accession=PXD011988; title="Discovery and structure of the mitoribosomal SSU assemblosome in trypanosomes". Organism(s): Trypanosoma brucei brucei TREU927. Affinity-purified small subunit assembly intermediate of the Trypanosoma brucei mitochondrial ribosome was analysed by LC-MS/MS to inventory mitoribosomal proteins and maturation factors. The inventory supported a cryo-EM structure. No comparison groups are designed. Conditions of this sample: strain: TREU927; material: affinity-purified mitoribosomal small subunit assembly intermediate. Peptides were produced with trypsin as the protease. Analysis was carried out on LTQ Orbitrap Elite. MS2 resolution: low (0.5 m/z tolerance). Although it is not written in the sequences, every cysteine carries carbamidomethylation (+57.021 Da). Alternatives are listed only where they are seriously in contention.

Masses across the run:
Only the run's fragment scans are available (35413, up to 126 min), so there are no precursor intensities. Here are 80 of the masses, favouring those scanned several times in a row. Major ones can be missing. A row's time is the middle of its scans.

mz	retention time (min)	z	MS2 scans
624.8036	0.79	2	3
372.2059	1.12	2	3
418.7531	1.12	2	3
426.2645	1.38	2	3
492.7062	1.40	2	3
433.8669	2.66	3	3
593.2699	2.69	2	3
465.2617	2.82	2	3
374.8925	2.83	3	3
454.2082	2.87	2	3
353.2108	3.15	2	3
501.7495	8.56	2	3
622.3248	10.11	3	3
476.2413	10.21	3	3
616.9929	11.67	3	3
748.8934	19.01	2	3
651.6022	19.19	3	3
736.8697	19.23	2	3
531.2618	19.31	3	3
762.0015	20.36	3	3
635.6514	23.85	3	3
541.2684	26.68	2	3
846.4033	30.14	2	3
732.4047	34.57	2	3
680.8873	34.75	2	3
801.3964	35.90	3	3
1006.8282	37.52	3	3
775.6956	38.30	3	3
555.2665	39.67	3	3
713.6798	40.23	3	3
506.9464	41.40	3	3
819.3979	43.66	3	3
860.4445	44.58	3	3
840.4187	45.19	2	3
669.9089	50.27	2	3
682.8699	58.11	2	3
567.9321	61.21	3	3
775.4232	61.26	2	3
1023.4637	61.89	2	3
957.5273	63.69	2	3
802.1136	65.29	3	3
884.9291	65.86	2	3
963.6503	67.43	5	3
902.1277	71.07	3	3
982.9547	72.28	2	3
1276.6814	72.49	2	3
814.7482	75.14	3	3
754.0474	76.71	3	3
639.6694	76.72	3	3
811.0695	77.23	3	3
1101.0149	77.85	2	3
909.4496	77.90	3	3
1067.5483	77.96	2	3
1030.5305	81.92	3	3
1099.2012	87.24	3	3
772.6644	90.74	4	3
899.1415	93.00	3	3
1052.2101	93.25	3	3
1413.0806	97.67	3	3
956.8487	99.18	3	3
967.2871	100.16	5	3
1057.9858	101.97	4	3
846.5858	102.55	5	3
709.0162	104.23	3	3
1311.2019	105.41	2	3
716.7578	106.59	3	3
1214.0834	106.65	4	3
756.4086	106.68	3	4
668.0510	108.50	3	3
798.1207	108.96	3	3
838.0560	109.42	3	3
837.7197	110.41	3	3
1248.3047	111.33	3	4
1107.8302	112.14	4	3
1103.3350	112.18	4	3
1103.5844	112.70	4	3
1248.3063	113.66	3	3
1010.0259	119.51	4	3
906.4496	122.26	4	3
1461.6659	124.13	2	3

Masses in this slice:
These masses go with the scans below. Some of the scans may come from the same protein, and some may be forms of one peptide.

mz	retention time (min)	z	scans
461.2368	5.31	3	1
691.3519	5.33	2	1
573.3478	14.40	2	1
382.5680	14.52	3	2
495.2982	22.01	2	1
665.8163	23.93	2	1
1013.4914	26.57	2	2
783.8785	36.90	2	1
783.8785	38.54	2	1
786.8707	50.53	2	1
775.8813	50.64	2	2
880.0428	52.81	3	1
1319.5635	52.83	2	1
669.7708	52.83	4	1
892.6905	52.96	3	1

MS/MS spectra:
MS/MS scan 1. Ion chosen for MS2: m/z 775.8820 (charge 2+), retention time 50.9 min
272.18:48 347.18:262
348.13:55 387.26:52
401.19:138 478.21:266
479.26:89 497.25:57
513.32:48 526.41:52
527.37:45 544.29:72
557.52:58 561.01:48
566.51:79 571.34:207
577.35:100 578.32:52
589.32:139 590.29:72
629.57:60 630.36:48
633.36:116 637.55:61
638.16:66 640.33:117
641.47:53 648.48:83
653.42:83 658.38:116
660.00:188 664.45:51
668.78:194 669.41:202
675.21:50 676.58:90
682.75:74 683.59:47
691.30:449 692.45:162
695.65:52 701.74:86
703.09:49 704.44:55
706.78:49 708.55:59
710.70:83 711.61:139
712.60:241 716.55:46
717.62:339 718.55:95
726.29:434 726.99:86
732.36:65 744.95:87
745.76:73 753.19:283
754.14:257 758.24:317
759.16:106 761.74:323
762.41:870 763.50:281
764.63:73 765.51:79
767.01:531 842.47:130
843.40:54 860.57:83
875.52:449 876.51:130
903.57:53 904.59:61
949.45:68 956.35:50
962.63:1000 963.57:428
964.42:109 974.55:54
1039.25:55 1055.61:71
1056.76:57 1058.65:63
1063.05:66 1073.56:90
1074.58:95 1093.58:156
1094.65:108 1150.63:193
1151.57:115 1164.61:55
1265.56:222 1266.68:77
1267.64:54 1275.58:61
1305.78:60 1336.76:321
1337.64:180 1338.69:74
First choice: TLADGMSLANVMAEK (99%)
From: Mitochondrial SSU ribosomal protein (Tb11.02.0130, Q386Q7)
Annotation: 347.18 = y3+, 478.21 = y4+, 577.35 = y5+, 691.30 = y6+, 762.41 = y7+, 875.52 = y8+, 962.63 = y9+, 1093.58 = y10+, 1150.63 = y11+, 1265.56 = y12+, 633.36 = y12++, 1336.76 = y13+, 668.78 = y13++, 401.19 = b4+, 589.32 = b6+, 860.57 = b9+, 974.55 = b10+, 1073.56 = b11+, 1275.58 = b13+, 660.00 = y13-H2O++, 571.34 = b6-H2O+, 658.38 = b7-H2O+, 842.47 = b9-H2O+, 1055.61 = b11-H2O+, 767.01 = p-H2O++, 479.26 = y4+ isotope, 590.29 = b6+ isotope, 692.45 = y6+ isotope, 763.50 = y7+ isotope, 843.40 = b9-H2O+ isotope, 876.51 = y8+ isotope, 963.57 = y9+ isotope, 1056.76 = b11-H2O+ isotope, 1094.65 = y10+ isotope, 1151.57 = y11+ isotope, 1266.68 = y12+ isotope, 1337.64 = y13+ isotope

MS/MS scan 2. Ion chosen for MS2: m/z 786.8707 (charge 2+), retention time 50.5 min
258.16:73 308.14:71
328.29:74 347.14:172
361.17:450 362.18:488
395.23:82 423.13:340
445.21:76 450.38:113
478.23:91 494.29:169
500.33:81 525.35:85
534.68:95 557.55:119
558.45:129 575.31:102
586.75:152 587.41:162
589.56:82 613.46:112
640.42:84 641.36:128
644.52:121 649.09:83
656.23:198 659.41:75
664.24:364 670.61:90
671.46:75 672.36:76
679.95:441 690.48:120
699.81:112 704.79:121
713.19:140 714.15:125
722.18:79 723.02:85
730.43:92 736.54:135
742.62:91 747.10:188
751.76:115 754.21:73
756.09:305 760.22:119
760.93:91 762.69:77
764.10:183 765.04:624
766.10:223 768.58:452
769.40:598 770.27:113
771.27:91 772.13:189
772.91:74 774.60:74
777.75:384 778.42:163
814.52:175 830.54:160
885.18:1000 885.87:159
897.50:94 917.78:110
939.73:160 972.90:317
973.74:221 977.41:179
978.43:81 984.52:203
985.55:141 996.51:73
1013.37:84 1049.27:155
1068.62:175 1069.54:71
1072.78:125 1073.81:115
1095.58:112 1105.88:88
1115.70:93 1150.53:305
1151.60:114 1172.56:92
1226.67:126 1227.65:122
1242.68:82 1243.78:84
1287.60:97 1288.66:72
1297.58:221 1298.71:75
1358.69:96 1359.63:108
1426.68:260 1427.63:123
First choice: unassigned

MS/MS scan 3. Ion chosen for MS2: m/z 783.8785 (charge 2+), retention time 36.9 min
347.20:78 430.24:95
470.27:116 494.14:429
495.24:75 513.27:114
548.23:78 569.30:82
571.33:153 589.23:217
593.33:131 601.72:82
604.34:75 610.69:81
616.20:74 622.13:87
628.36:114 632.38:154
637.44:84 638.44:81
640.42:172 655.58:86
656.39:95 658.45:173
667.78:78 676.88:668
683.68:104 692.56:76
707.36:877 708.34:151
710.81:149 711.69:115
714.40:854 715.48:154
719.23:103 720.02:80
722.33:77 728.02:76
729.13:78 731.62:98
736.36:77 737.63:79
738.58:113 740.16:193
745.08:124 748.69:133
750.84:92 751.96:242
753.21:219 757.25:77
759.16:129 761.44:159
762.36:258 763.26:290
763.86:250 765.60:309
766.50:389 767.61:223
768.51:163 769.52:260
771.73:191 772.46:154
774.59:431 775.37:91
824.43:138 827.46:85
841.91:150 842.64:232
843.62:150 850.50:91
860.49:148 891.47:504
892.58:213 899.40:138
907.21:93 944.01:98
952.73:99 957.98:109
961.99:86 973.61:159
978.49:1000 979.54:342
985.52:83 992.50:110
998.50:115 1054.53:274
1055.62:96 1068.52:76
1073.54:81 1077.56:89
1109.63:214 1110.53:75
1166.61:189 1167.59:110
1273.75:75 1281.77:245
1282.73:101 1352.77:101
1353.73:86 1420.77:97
Against scan 1, this peptide measures about 15.99 Da heavier. Recurring here: scan 1's b6+, b9+, b11+ and y3+. Shifted by that mass: that scan's y4+ to 494.14, y5+ to 593.33, y6+ to 707.36, y8+ to 891.47, y9+ to 978.49.
First choice: TLADGMSLANVM[Oxidation]AEK (99%)
From: Mitochondrial SSU ribosomal protein (Tb11.02.0130, Q386Q7)
Annotation: 347.20 = y3+, 494.14 = y4+, 593.33 = y5+, 707.36 = y6+, 891.47 = y8+, 978.49 = y9+, 1109.63 = y10+, 1166.61 = y11+, 1352.77 = y13+, 676.88 = y13++, 589.23 = b6+, 860.49 = b9+, 1073.54 = b11+, 1420.77 = b14+, 667.78 = y13-H2O++, 571.33 = b6-H2O+, 430.24 = a5+, 761.44 = a8+ or y7-NH3+, 774.59 = p-H2O++, 495.24 = y4+ isotope, 708.34 = y6+ isotope, 892.58 = y8+ isotope, 979.54 = y9+ isotope, 1110.53 = y10+ isotope, 1167.59 = y11+ isotope, 1353.73 = y13+ isotope

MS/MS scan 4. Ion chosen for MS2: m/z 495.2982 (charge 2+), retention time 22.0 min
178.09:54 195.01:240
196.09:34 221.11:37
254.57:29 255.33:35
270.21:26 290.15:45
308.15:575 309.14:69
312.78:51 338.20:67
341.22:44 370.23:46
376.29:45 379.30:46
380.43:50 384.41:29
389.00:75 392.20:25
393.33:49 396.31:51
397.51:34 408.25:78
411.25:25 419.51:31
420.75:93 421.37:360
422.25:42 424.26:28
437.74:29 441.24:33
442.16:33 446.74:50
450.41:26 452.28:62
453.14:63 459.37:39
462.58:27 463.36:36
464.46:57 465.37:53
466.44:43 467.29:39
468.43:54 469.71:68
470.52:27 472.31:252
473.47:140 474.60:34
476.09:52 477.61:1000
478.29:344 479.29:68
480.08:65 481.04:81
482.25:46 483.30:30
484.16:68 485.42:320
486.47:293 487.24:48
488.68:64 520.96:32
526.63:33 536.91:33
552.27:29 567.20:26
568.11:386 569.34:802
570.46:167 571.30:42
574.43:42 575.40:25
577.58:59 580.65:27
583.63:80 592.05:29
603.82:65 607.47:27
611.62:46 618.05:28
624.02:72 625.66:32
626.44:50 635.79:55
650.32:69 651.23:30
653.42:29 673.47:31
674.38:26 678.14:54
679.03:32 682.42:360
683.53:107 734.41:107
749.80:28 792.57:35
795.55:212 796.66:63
First choice: GHLLPSLPR (99%)
From: Mitochondrial SSU ribosomal protein (Tb11.02.0130, Q386Q7)
Annotation: 472.31 = y4+, 569.34 = y5+, 682.42 = y6+, 795.55 = y7+, 195.01 = b2+, 308.15 = b3+, 421.37 = b4+, 290.15 = b3-H2O+, 422.25 = b4+ isotope, 570.46 = y5+ isotope, 683.53 = y6+ isotope, 796.66 = y7+ isotope

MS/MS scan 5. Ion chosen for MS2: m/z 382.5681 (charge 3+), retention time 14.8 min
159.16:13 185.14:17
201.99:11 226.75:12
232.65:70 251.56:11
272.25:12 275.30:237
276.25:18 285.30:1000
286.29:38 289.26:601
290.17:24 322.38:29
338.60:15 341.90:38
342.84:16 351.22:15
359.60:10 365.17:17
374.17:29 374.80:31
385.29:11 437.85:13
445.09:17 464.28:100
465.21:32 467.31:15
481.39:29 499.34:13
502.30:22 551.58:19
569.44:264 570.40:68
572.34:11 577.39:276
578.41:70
Against scan 4, the neutral mass is about 156.10 Da heavier. Recurring here: scan 4's y5+. Shifted by that mass: scan 4's b3+ to 464.28 (b4+ here), b4+ to 577.39 (b5+ here).
First choice: RGHLLPSLPR (99%)
From: Mitochondrial SSU ribosomal protein (Tb11.02.0130, Q386Q7)
Annotation: 569.44 = y5+, 285.30 = y5++, 341.90 = y6++, 464.28 = b4+, 232.65 = b4++, 577.39 = b5+, 289.26 = b5++, 465.21 = b4+ isotope, 570.40 = y5+ isotope, 578.41 = b5+ isotope

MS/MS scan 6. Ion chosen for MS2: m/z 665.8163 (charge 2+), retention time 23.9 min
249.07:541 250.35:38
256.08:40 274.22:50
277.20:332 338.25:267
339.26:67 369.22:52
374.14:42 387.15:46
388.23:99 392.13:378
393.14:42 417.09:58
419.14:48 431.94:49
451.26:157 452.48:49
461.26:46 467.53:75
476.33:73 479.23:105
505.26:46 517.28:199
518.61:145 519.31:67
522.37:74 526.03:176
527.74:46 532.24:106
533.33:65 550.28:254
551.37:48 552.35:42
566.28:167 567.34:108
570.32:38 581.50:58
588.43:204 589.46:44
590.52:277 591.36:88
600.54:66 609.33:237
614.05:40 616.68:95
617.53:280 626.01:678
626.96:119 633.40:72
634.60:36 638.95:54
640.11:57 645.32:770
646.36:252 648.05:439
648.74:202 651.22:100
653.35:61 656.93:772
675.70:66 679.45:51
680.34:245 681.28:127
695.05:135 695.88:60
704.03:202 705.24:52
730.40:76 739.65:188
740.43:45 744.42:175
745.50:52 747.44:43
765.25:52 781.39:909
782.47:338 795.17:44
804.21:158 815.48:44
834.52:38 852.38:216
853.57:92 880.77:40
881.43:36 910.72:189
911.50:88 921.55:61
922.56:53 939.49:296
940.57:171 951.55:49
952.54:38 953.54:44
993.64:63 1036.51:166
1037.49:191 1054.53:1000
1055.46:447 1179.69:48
First choice: LYDSATNDIYR (99%)
From: Mitochondrial SSU ribosomal protein (Tb11.02.0130, Q386Q7)
Annotation: 338.25 = y2+, 451.26 = y3+, 566.28 = y4+, 680.34 = y5+, 781.39 = y6+, 852.38 = y7+, 939.49 = y8+, 1054.53 = y9+, 527.74 = y9++, 609.33 = y10++, 277.20 = b2+, 392.13 = b3+, 479.23 = b4+, 550.28 = b5+, 651.22 = b6+, 834.52 = y7-H2O+, 921.55 = y8-H2O+, 1036.51 = y9-H2O+, 1037.49 = y9-NH3+, 374.14 = b3-H2O+, 461.26 = b4-H2O+, 532.24 = b5-H2O+, 633.40 = b6-H2O+, 747.44 = b7-H2O+, 249.07 = a2+, 656.93 = p-H2O++, 393.14 = b3+ isotope, 551.37 = b5+ isotope, 681.28 = y5+ isotope, 782.47 = y6+ isotope, 853.57 = y7+ isotope, 940.57 = y8+ isotope, 1055.46 = y9+ isotope

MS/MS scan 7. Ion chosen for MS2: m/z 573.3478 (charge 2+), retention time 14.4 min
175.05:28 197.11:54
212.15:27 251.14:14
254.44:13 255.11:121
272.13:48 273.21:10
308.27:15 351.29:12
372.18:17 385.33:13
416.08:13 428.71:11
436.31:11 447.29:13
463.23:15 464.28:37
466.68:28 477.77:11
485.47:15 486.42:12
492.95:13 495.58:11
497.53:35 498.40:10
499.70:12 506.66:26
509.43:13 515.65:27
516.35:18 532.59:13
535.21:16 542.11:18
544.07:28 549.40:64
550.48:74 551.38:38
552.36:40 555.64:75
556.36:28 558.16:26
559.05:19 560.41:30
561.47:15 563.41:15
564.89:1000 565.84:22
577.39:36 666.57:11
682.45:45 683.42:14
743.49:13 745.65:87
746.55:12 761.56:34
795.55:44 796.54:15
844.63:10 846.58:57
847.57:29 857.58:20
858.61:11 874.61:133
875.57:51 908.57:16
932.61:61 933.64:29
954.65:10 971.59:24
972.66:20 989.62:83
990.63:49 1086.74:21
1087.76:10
Relative to scan 4, the neutral mass is about 156.10 Da heavier. Shared peaks include that scan's y6+ and y7+. Moved by the same mass: that scan's b3+ to 464.28 (b4+ here), b4+ to 577.39 (b5+ here).
First choice: RGHLLPSLPR (99%)
From: Mitochondrial SSU ribosomal protein (Tb11.02.0130, Q386Q7)
Annotation: 175.05 = y1+, 272.13 = y2+, 682.45 = y6+, 795.55 = y7+, 932.61 = y8+, 989.62 = y9+, 464.28 = b4+, 577.39 = b5+, 761.56 = b7+, 874.61 = b8+, 255.11 = y2-NH3+, 552.36 = y5-NH3+, 197.11 = b2-NH3+, 560.41 = b5-NH3+, 549.40 = a5+, 846.58 = a8+, 561.47 = b5-NH3+ isotope, 683.42 = y6+ isotope, 796.54 = y7+ isotope, 875.57 = b8+ isotope, 933.64 = y8+ isotope, 990.63 = y9+ isotope

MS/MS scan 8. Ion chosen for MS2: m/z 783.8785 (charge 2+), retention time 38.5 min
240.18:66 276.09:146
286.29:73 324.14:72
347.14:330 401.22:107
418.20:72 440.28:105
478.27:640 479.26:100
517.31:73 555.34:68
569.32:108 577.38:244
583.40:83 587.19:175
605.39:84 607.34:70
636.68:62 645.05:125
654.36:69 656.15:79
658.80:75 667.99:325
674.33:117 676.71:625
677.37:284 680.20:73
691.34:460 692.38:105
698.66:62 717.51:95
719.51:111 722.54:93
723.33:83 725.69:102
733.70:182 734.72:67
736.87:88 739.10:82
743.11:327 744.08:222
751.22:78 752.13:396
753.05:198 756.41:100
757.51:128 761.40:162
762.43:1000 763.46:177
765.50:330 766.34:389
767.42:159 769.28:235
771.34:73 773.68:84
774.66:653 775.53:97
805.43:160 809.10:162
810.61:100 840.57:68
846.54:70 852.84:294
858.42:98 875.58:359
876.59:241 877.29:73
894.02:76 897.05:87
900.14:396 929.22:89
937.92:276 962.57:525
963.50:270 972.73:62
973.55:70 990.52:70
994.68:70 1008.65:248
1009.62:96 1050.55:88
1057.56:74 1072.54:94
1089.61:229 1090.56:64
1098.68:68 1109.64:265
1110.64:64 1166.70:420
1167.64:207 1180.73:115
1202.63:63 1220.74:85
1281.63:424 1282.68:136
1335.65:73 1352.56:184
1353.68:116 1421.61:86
Same precursor as scan 3, but 2 min later. A modification may sit on another residue here, which would move the fragments between the two sites. The peaks in common include that scan's y3+, y10+, y11+, y13+ and y13++.
First choice: TLADGM[Oxidation]SLANVMAEK (99%)
From: Mitochondrial SSU ribosomal protein (Tb11.02.0130, Q386Q7)
Annotation: 276.09 = y2+, 347.14 = y3+, 478.27 = y4+, 577.38 = y5+, 691.34 = y6+, 762.43 = y7+, 875.58 = y8+, 962.57 = y9+, 1109.64 = y10+, 555.34 = y10++, 1166.70 = y11+, 1281.63 = y12+, 1352.56 = y13+, 676.71 = y13++, 733.70 = y14++, 286.29 = b3+, 401.22 = b4+, 605.39 = b6+, 805.43 = b8+, 990.52 = b10+, 1089.61 = b11+, 1220.74 = b12+, 1335.65 = y13-NH3+, 440.28 = b5-H2O+, 674.33 = b7-H2O+, 858.42 = b9-H2O+, 973.55 = b10-NH3+, 1072.54 = b11-NH3+, 1202.63 = b12-H2O+, 774.66 = p-H2O++, 479.26 = y4+ isotope, 763.46 = y7+ isotope, 876.59 = y8+ isotope, 963.50 = y9+ isotope, 1090.56 = b11+ isotope, 1110.64 = y10+ isotope, 1167.64 = y11+ isotope, 1282.68 = y12+ isotope, 1353.68 = y13+ isotope

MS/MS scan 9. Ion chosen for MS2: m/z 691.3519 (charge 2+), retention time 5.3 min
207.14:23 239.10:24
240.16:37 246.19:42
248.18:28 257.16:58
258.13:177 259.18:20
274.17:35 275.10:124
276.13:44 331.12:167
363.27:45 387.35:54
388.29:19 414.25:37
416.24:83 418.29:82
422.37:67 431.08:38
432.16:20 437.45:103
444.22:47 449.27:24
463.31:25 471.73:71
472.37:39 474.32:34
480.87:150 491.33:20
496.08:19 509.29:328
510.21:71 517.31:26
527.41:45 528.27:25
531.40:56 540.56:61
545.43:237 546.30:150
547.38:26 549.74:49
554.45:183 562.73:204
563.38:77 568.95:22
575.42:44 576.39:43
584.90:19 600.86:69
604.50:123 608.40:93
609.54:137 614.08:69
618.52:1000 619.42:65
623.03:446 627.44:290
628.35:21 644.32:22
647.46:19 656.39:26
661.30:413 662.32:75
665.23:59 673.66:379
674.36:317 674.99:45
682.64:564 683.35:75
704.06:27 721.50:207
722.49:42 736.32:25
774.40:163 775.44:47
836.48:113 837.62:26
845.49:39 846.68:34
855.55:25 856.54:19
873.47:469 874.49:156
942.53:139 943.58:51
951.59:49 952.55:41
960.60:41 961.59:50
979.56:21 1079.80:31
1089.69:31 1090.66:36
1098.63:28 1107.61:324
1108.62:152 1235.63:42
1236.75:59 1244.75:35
First choice: HHRDDIVSFQK (99%)
From: Mitochondrial SSU ribosomal protein (Tb11.02.0130, Q386Q7)
Annotation: 422.37 = y3+, 509.29 = y4+, 608.40 = y5+, 721.50 = y6+, 836.48 = y7+, 951.59 = y8+, 1107.61 = y9+, 1244.75 = y10+, 623.03 = y10++, 546.30 = b4+, 661.30 = b5+, 331.12 = b5++, 774.40 = b6+, 873.47 = b7+, 437.45 = b7++, 960.60 = b8+, 480.87 = b8++, 1235.63 = b10+, 618.52 = b10++, 491.33 = y4-H2O+, 414.25 = b3-NH3+, 644.32 = b5-NH3+, 855.55 = b7-H2O+, 942.53 = b8-H2O+, 845.49 = a7+, 258.13 = y2-NH3+ or b2-NH3+, 275.10 = b2+ or y2+, 545.43 = y9-H2O++ or b9-H2O++, 554.45 = y9++ or b9++, 682.64 = p-H2O++, 510.21 = y4+ isotope, 547.38 = b4+ isotope, 662.32 = b5+ isotope, 722.49 = y6+ isotope, 775.44 = b6+ isotope, 837.62 = y7+ isotope, 874.49 = b7+ isotope, 1108.62 = y9+ isotope

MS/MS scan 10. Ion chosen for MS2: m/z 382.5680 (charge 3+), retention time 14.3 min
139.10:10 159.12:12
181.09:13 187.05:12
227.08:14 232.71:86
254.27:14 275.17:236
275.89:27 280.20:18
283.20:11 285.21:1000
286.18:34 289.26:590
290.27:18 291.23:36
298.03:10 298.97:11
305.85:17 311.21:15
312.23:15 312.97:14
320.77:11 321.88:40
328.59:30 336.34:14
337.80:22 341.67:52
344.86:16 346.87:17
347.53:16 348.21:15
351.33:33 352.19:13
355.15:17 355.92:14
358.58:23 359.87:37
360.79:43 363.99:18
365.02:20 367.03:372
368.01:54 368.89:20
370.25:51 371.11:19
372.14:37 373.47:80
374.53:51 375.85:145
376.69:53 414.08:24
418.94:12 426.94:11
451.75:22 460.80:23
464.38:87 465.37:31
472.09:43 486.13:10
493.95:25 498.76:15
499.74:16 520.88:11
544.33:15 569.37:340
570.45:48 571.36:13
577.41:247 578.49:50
Same precursor as scan 5. The peaks in common include that scan's b4+, b4++, b5+, b5++, y5+ and y5++.
First choice: RGHLLPSLPR (90%)
From: Mitochondrial SSU ribosomal protein (Tb11.02.0130, Q386Q7)
Annotation: 569.37 = y5+, 285.21 = y5++, 351.33 = b3+, 464.38 = b4+, 232.71 = b4++, 577.41 = b5+, 289.26 = b5++, 337.80 = b6++, 465.37 = b4+ isotope, 570.45 = y5+ isotope, 578.49 = b5+ isotope

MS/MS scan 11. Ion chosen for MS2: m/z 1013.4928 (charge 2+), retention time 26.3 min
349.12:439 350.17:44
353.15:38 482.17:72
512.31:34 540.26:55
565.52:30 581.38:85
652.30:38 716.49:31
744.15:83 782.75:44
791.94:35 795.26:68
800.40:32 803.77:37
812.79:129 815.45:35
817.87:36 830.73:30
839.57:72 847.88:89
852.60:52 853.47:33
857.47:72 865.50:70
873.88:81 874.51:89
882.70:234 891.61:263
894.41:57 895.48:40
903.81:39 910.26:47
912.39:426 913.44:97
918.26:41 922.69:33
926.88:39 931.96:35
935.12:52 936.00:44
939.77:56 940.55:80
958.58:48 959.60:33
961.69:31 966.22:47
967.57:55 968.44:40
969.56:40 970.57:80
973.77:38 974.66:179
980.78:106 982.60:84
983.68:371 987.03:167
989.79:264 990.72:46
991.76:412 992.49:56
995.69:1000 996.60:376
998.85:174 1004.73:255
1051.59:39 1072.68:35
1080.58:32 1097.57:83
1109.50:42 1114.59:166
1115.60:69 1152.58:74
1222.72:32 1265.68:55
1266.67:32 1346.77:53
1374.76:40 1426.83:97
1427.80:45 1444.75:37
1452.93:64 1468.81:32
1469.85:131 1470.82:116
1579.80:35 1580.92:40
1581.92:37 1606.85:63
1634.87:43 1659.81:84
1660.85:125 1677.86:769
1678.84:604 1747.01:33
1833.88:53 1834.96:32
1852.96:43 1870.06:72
First choice: FPSAHGFLTRPYSTDSSR (99%)
From: Mitochondrial SSU ribosomal protein (Tb11.02.0130, Q386Q7)
Annotation: 349.12 = y3+, 652.30 = y6+, 815.45 = y7+, 912.39 = y8+, 812.79 = y14++, 847.88 = y15++, 891.61 = y16++, 540.26 = b5+, 857.47 = b8+, 958.58 = b9+, 1114.59 = b10+, 1374.76 = b12+, 1677.86 = b15+, 894.41 = y8-H2O+, 1152.58 = y10-NH3+, 1265.68 = y11-NH3+, 1468.81 = y13-H2O+, 1469.85 = y13-NH3+, 1606.85 = y14-NH3+, 940.55 = b9-H2O+, 1097.57 = b10-NH3+, 1444.75 = b13-NH3+, 1659.81 = b15-H2O+, 1660.85 = b15-NH3+, 1833.88 = b17-H2O+, 512.31 = a5+, 716.49 = a7+, 744.15 = b7+ or y13++, 882.70 = y16-H2O++ or b16++, 1004.73 = p-H2O++, 350.17 = y3+ isotope, 913.44 = y8+ isotope, 959.60 = b9+ isotope, 1115.60 = b10+ isotope, 1266.67 = y11-NH3+ isotope, 1470.82 = y13-NH3+ isotope, 1678.84 = b15+ isotope

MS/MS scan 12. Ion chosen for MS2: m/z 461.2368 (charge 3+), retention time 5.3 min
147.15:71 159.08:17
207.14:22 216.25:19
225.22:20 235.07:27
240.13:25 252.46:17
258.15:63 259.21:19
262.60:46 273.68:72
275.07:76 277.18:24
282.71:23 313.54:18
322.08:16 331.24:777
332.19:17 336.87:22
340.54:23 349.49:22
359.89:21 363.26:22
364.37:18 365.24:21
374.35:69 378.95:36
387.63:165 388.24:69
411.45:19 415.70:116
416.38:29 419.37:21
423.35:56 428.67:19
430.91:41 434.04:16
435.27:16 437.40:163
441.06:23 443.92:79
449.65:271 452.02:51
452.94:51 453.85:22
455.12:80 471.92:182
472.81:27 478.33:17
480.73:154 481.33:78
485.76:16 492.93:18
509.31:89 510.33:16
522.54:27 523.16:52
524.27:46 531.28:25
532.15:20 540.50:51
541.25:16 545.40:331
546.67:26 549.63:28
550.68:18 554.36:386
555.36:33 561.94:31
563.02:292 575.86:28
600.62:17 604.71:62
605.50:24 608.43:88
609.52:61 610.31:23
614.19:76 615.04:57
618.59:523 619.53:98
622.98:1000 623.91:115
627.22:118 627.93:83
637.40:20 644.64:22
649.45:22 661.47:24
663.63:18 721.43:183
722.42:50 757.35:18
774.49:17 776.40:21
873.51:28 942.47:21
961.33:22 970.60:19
Same neutral mass as scan 9, at another charge and at about the same time. Shared peaks include that scan's b7+, b7++, b8++, b10++, y4+, y5+, y6+ and y10++.
First choice: HHRDDIVSFQK (99%)
From: Mitochondrial SSU ribosomal protein (Tb11.02.0130, Q386Q7)
Annotation: 147.15 = y1+, 509.31 = y4+, 608.43 = y5+, 721.43 = y6+, 622.98 = y10++, 415.70 = y10+++, 331.24 = b5++, 387.63 = b6++, 873.51 = b7+, 437.40 = b7++, 480.73 = b8++, 618.59 = b10++, 471.92 = b8-H2O++, 545.40 = b9-H2O++ or y9-H2O++, 554.36 = y9++ or b9++, 510.33 = y4+ isotope, 722.42 = y6+ isotope

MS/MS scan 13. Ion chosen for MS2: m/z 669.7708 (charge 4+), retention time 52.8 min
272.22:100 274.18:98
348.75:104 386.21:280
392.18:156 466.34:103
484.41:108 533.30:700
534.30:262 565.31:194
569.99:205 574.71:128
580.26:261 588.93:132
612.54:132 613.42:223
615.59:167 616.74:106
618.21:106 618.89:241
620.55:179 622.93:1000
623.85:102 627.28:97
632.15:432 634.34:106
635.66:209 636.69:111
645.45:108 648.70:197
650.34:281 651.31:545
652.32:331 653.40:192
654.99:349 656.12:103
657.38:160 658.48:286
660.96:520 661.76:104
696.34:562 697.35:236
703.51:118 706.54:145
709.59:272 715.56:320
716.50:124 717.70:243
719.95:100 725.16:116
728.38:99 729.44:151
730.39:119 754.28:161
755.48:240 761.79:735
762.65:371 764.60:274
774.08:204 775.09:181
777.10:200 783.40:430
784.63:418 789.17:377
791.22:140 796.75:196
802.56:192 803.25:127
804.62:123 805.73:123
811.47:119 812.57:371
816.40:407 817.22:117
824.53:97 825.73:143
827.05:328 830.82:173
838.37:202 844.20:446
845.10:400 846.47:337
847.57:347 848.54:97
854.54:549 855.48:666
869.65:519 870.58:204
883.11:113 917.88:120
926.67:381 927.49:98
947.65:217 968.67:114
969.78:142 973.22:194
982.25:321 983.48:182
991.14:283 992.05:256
First choice: STHAEDSPSAFSSYSDWSYFNPR with a calcium ion in place of two protons (+37.947 Da); the site is not settled (90%)
From: Mitochondrial SSU ribosomal protein (Tb11.02.0130, Q386Q7)
Annotation: 272.22 = y2+, 386.21 = y3+, 533.30 = y4+, 696.34 = y5+, 783.40 = y6+, 774.08 = y12++, 847.57 = y13++, 883.11 = y14++, 926.67 = y15++, 728.38 = b7+, 854.54 = b16++, 947.65 = b17++, 991.14 = b18++, 534.30 = y4+ isotope, 697.35 = y5+ isotope

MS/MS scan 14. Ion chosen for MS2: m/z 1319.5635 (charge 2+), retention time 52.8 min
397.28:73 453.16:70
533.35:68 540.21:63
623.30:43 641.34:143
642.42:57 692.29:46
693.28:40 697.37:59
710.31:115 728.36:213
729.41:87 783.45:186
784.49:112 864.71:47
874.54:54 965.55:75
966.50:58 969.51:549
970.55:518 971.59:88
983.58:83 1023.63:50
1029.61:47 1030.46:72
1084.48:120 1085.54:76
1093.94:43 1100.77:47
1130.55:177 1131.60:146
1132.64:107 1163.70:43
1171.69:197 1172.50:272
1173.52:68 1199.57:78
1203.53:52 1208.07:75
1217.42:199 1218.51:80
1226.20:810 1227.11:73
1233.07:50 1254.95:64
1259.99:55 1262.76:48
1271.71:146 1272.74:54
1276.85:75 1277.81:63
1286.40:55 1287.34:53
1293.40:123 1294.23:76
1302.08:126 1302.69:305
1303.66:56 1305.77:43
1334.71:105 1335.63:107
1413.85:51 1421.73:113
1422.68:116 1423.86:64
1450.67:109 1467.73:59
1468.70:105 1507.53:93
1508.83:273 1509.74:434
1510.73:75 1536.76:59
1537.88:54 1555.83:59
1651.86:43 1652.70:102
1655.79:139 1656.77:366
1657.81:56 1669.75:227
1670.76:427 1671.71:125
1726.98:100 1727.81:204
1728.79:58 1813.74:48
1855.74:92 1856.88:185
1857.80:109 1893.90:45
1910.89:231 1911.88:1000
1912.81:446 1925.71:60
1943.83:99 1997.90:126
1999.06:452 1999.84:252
Against scan 13, this peptide measures about 37.94 Da lighter. The peaks in common include scan 13's b7+, y4+ and y6+.
First choice: STHAEDSPSAFSSYSDWSYFNPR (99%)
From: Mitochondrial SSU ribosomal protein (Tb11.02.0130, Q386Q7)
Annotation: 533.35 = y4+, 783.45 = y6+, 969.51 = y7+, 1084.48 = y8+, 1171.69 = y9+, 1334.71 = y10+, 1421.73 = y11+, 1508.83 = y12+, 1655.79 = y13+, 1726.98 = y14+, 1813.74 = y15+, 1910.89 = y16+, 1997.90 = y17+, 397.28 = b4+, 641.34 = b6+, 728.36 = b7+, 983.58 = b10+, 1130.55 = b11+, 1467.73 = b14+, 1669.75 = b16+, 1855.74 = b17+, 1893.90 = y16-NH3+, 623.30 = b6-H2O+, 710.31 = b7-H2O+, 965.55 = b10-H2O+, 1199.57 = b12-H2O+, 1536.76 = b15-H2O+, 1651.86 = b16-H2O+, 642.42 = b6+ isotope, 729.41 = b7+ isotope, 784.49 = y6+ isotope, 966.50 = b10-H2O+ isotope, 1085.54 = y8+ isotope, 1131.60 = b11+ isotope, 1335.63 = y10+ isotope, 1422.68 = y11+ isotope, 1537.88 = b15-H2O+ isotope

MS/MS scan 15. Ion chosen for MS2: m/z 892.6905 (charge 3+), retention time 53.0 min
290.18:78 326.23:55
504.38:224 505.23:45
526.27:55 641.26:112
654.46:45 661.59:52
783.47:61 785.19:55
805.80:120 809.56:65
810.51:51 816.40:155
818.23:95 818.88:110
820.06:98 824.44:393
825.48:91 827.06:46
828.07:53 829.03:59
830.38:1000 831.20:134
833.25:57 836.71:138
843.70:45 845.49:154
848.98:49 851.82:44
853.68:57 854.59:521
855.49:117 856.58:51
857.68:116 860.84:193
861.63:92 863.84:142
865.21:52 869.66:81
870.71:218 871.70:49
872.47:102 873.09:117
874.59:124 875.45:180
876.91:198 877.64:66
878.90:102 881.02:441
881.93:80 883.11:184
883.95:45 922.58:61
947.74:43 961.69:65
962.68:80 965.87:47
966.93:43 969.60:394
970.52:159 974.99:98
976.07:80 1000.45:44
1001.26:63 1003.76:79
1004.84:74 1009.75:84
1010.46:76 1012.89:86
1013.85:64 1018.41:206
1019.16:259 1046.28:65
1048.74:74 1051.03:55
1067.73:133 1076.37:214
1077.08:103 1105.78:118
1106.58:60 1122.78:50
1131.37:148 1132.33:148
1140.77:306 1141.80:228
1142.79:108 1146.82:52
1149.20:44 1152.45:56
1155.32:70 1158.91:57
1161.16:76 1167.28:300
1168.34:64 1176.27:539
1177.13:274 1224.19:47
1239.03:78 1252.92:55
First choice: STHAEDSPSAFSSYSDWSYFNPR + a calcium ion in place of two protons (+37.947 Da) (site open) (40%)
From: Mitochondrial SSU ribosomal protein (Tb11.02.0130, Q386Q7), if the peptide is right
Annotation: 783.47 = y6+, 969.60 = y7+, 883.11 = y14++, 974.99 = y16++, 1018.41 = y17++, 1076.37 = y18++, 1140.77 = y19++, 1176.27 = y20++, 830.38 = y21+++, 863.84 = y22+++, 326.23 = b3+, 526.27 = b5+, 641.26 = b6+, 854.59 = b16++, 845.49 = b16-H2O++, 970.52 = y7+ isotope

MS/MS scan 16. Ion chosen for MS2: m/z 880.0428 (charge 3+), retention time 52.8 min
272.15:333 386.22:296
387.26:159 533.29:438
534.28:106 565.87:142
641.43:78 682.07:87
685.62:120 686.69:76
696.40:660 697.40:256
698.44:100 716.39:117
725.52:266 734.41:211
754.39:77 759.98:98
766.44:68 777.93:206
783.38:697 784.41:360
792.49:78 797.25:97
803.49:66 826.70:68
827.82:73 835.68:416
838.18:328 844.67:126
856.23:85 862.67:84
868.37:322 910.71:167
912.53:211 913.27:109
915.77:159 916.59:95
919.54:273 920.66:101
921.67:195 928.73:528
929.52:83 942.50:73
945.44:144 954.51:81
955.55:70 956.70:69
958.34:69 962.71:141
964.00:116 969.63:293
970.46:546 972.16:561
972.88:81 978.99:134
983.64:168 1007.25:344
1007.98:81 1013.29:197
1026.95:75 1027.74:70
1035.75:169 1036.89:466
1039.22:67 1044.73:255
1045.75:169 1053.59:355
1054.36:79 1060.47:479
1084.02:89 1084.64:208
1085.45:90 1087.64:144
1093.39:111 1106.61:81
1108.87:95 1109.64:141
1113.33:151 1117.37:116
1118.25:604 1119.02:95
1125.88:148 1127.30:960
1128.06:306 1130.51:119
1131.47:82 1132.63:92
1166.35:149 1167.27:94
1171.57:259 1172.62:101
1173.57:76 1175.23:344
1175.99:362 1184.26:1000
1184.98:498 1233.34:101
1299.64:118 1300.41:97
Same neutral mass as scan 14, in a different charge state and at about the same time. Recurring here: that scan's b6+, b11+, y4+, y6+, y8+ and y9+.
First choice: STHAEDSPSAFSSYSDWSYFNPR (99%)
From: Mitochondrial SSU ribosomal protein (Tb11.02.0130, Q386Q7)
Annotation: 272.15 = y2+, 386.22 = y3+, 533.29 = y4+, 696.40 = y5+, 783.38 = y6+, 1084.64 = y8+, 1171.57 = y9+, 641.43 = b6+, 1130.51 = b11+, 565.87 = b11++, 734.41 = b14++, 777.93 = b15++, 835.68 = b16++, 928.73 = b17++, 972.16 = b18++, 1053.59 = b19++, 1127.30 = b20++, 1184.26 = b21++, 766.44 = y6-NH3+, 919.54 = b17-H2O++, 534.28 = y4+ isotope, 697.40 = y5+ isotope, 784.41 = y6+ isotope, 1085.45 = y8+ isotope, 1131.47 = b11+ isotope, 1172.62 = y9+ isotope

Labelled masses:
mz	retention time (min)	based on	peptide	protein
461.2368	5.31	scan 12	HHRDDIVSFQK	Mitochondrial SSU ribosomal protein (Q386Q7)
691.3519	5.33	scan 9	HHRDDIVSFQK	Mitochondrial SSU ribosomal protein (Q386Q7)
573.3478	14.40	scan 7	RGHLLPSLPR	Mitochondrial SSU ribosomal protein (Q386Q7)
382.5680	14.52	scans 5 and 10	RGHLLPSLPR	Mitochondrial SSU ribosomal protein (Q386Q7)
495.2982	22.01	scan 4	GHLLPSLPR	Mitochondrial SSU ribosomal protein (Q386Q7)
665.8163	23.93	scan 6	LYDSATNDIYR	Mitochondrial SSU ribosomal protein (Q386Q7)
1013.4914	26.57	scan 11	FPSAHGFLTRPYSTDSSR	Mitochondrial SSU ribosomal protein (Q386Q7)
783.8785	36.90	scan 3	TLADGMSLANVM[Oxidation]AEK	Mitochondrial SSU ribosomal protein (Q386Q7)
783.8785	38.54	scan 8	TLADGM[Oxidation]SLANVMAEK	Mitochondrial SSU ribosomal protein (Q386Q7)
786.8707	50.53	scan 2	unknown	-
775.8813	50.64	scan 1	TLADGMSLANVMAEK	Mitochondrial SSU ribosomal protein (Q386Q7)
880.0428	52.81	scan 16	STHAEDSPSAFSSYSDWSYFNPR	Mitochondrial SSU ribosomal protein (Q386Q7)
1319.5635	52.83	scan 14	STHAEDSPSAFSSYSDWSYFNPR	Mitochondrial SSU ribosomal protein (Q386Q7)
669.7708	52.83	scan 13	STHAEDSPSAFSSYSDWSYFNPR with a calcium ion in place of two protons (+37.947 Da) (unlocalised)	Mitochondrial SSU ribosomal protein (Q386Q7)
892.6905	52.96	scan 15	STHAEDSPSAFSSYSDWSYFNPR plus a calcium ion in place of two protons (+37.947 Da), site not determined (only a guess)	Mitochondrial SSU ribosomal protein (Q386Q7), if the peptide is right

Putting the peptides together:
- Scans 1, 3, 4, 5, 6, 7, 8, 9, 10, 11, 12, 13, 14 and 16: 7 peptides of Mitochondrial SSU ribosomal protein (Tb11.02.0130, Q386Q7). These scans cover residues 438-480, 500-510, 514-536 and 556-566 of its 747 residues. Scan 15 may belong here too.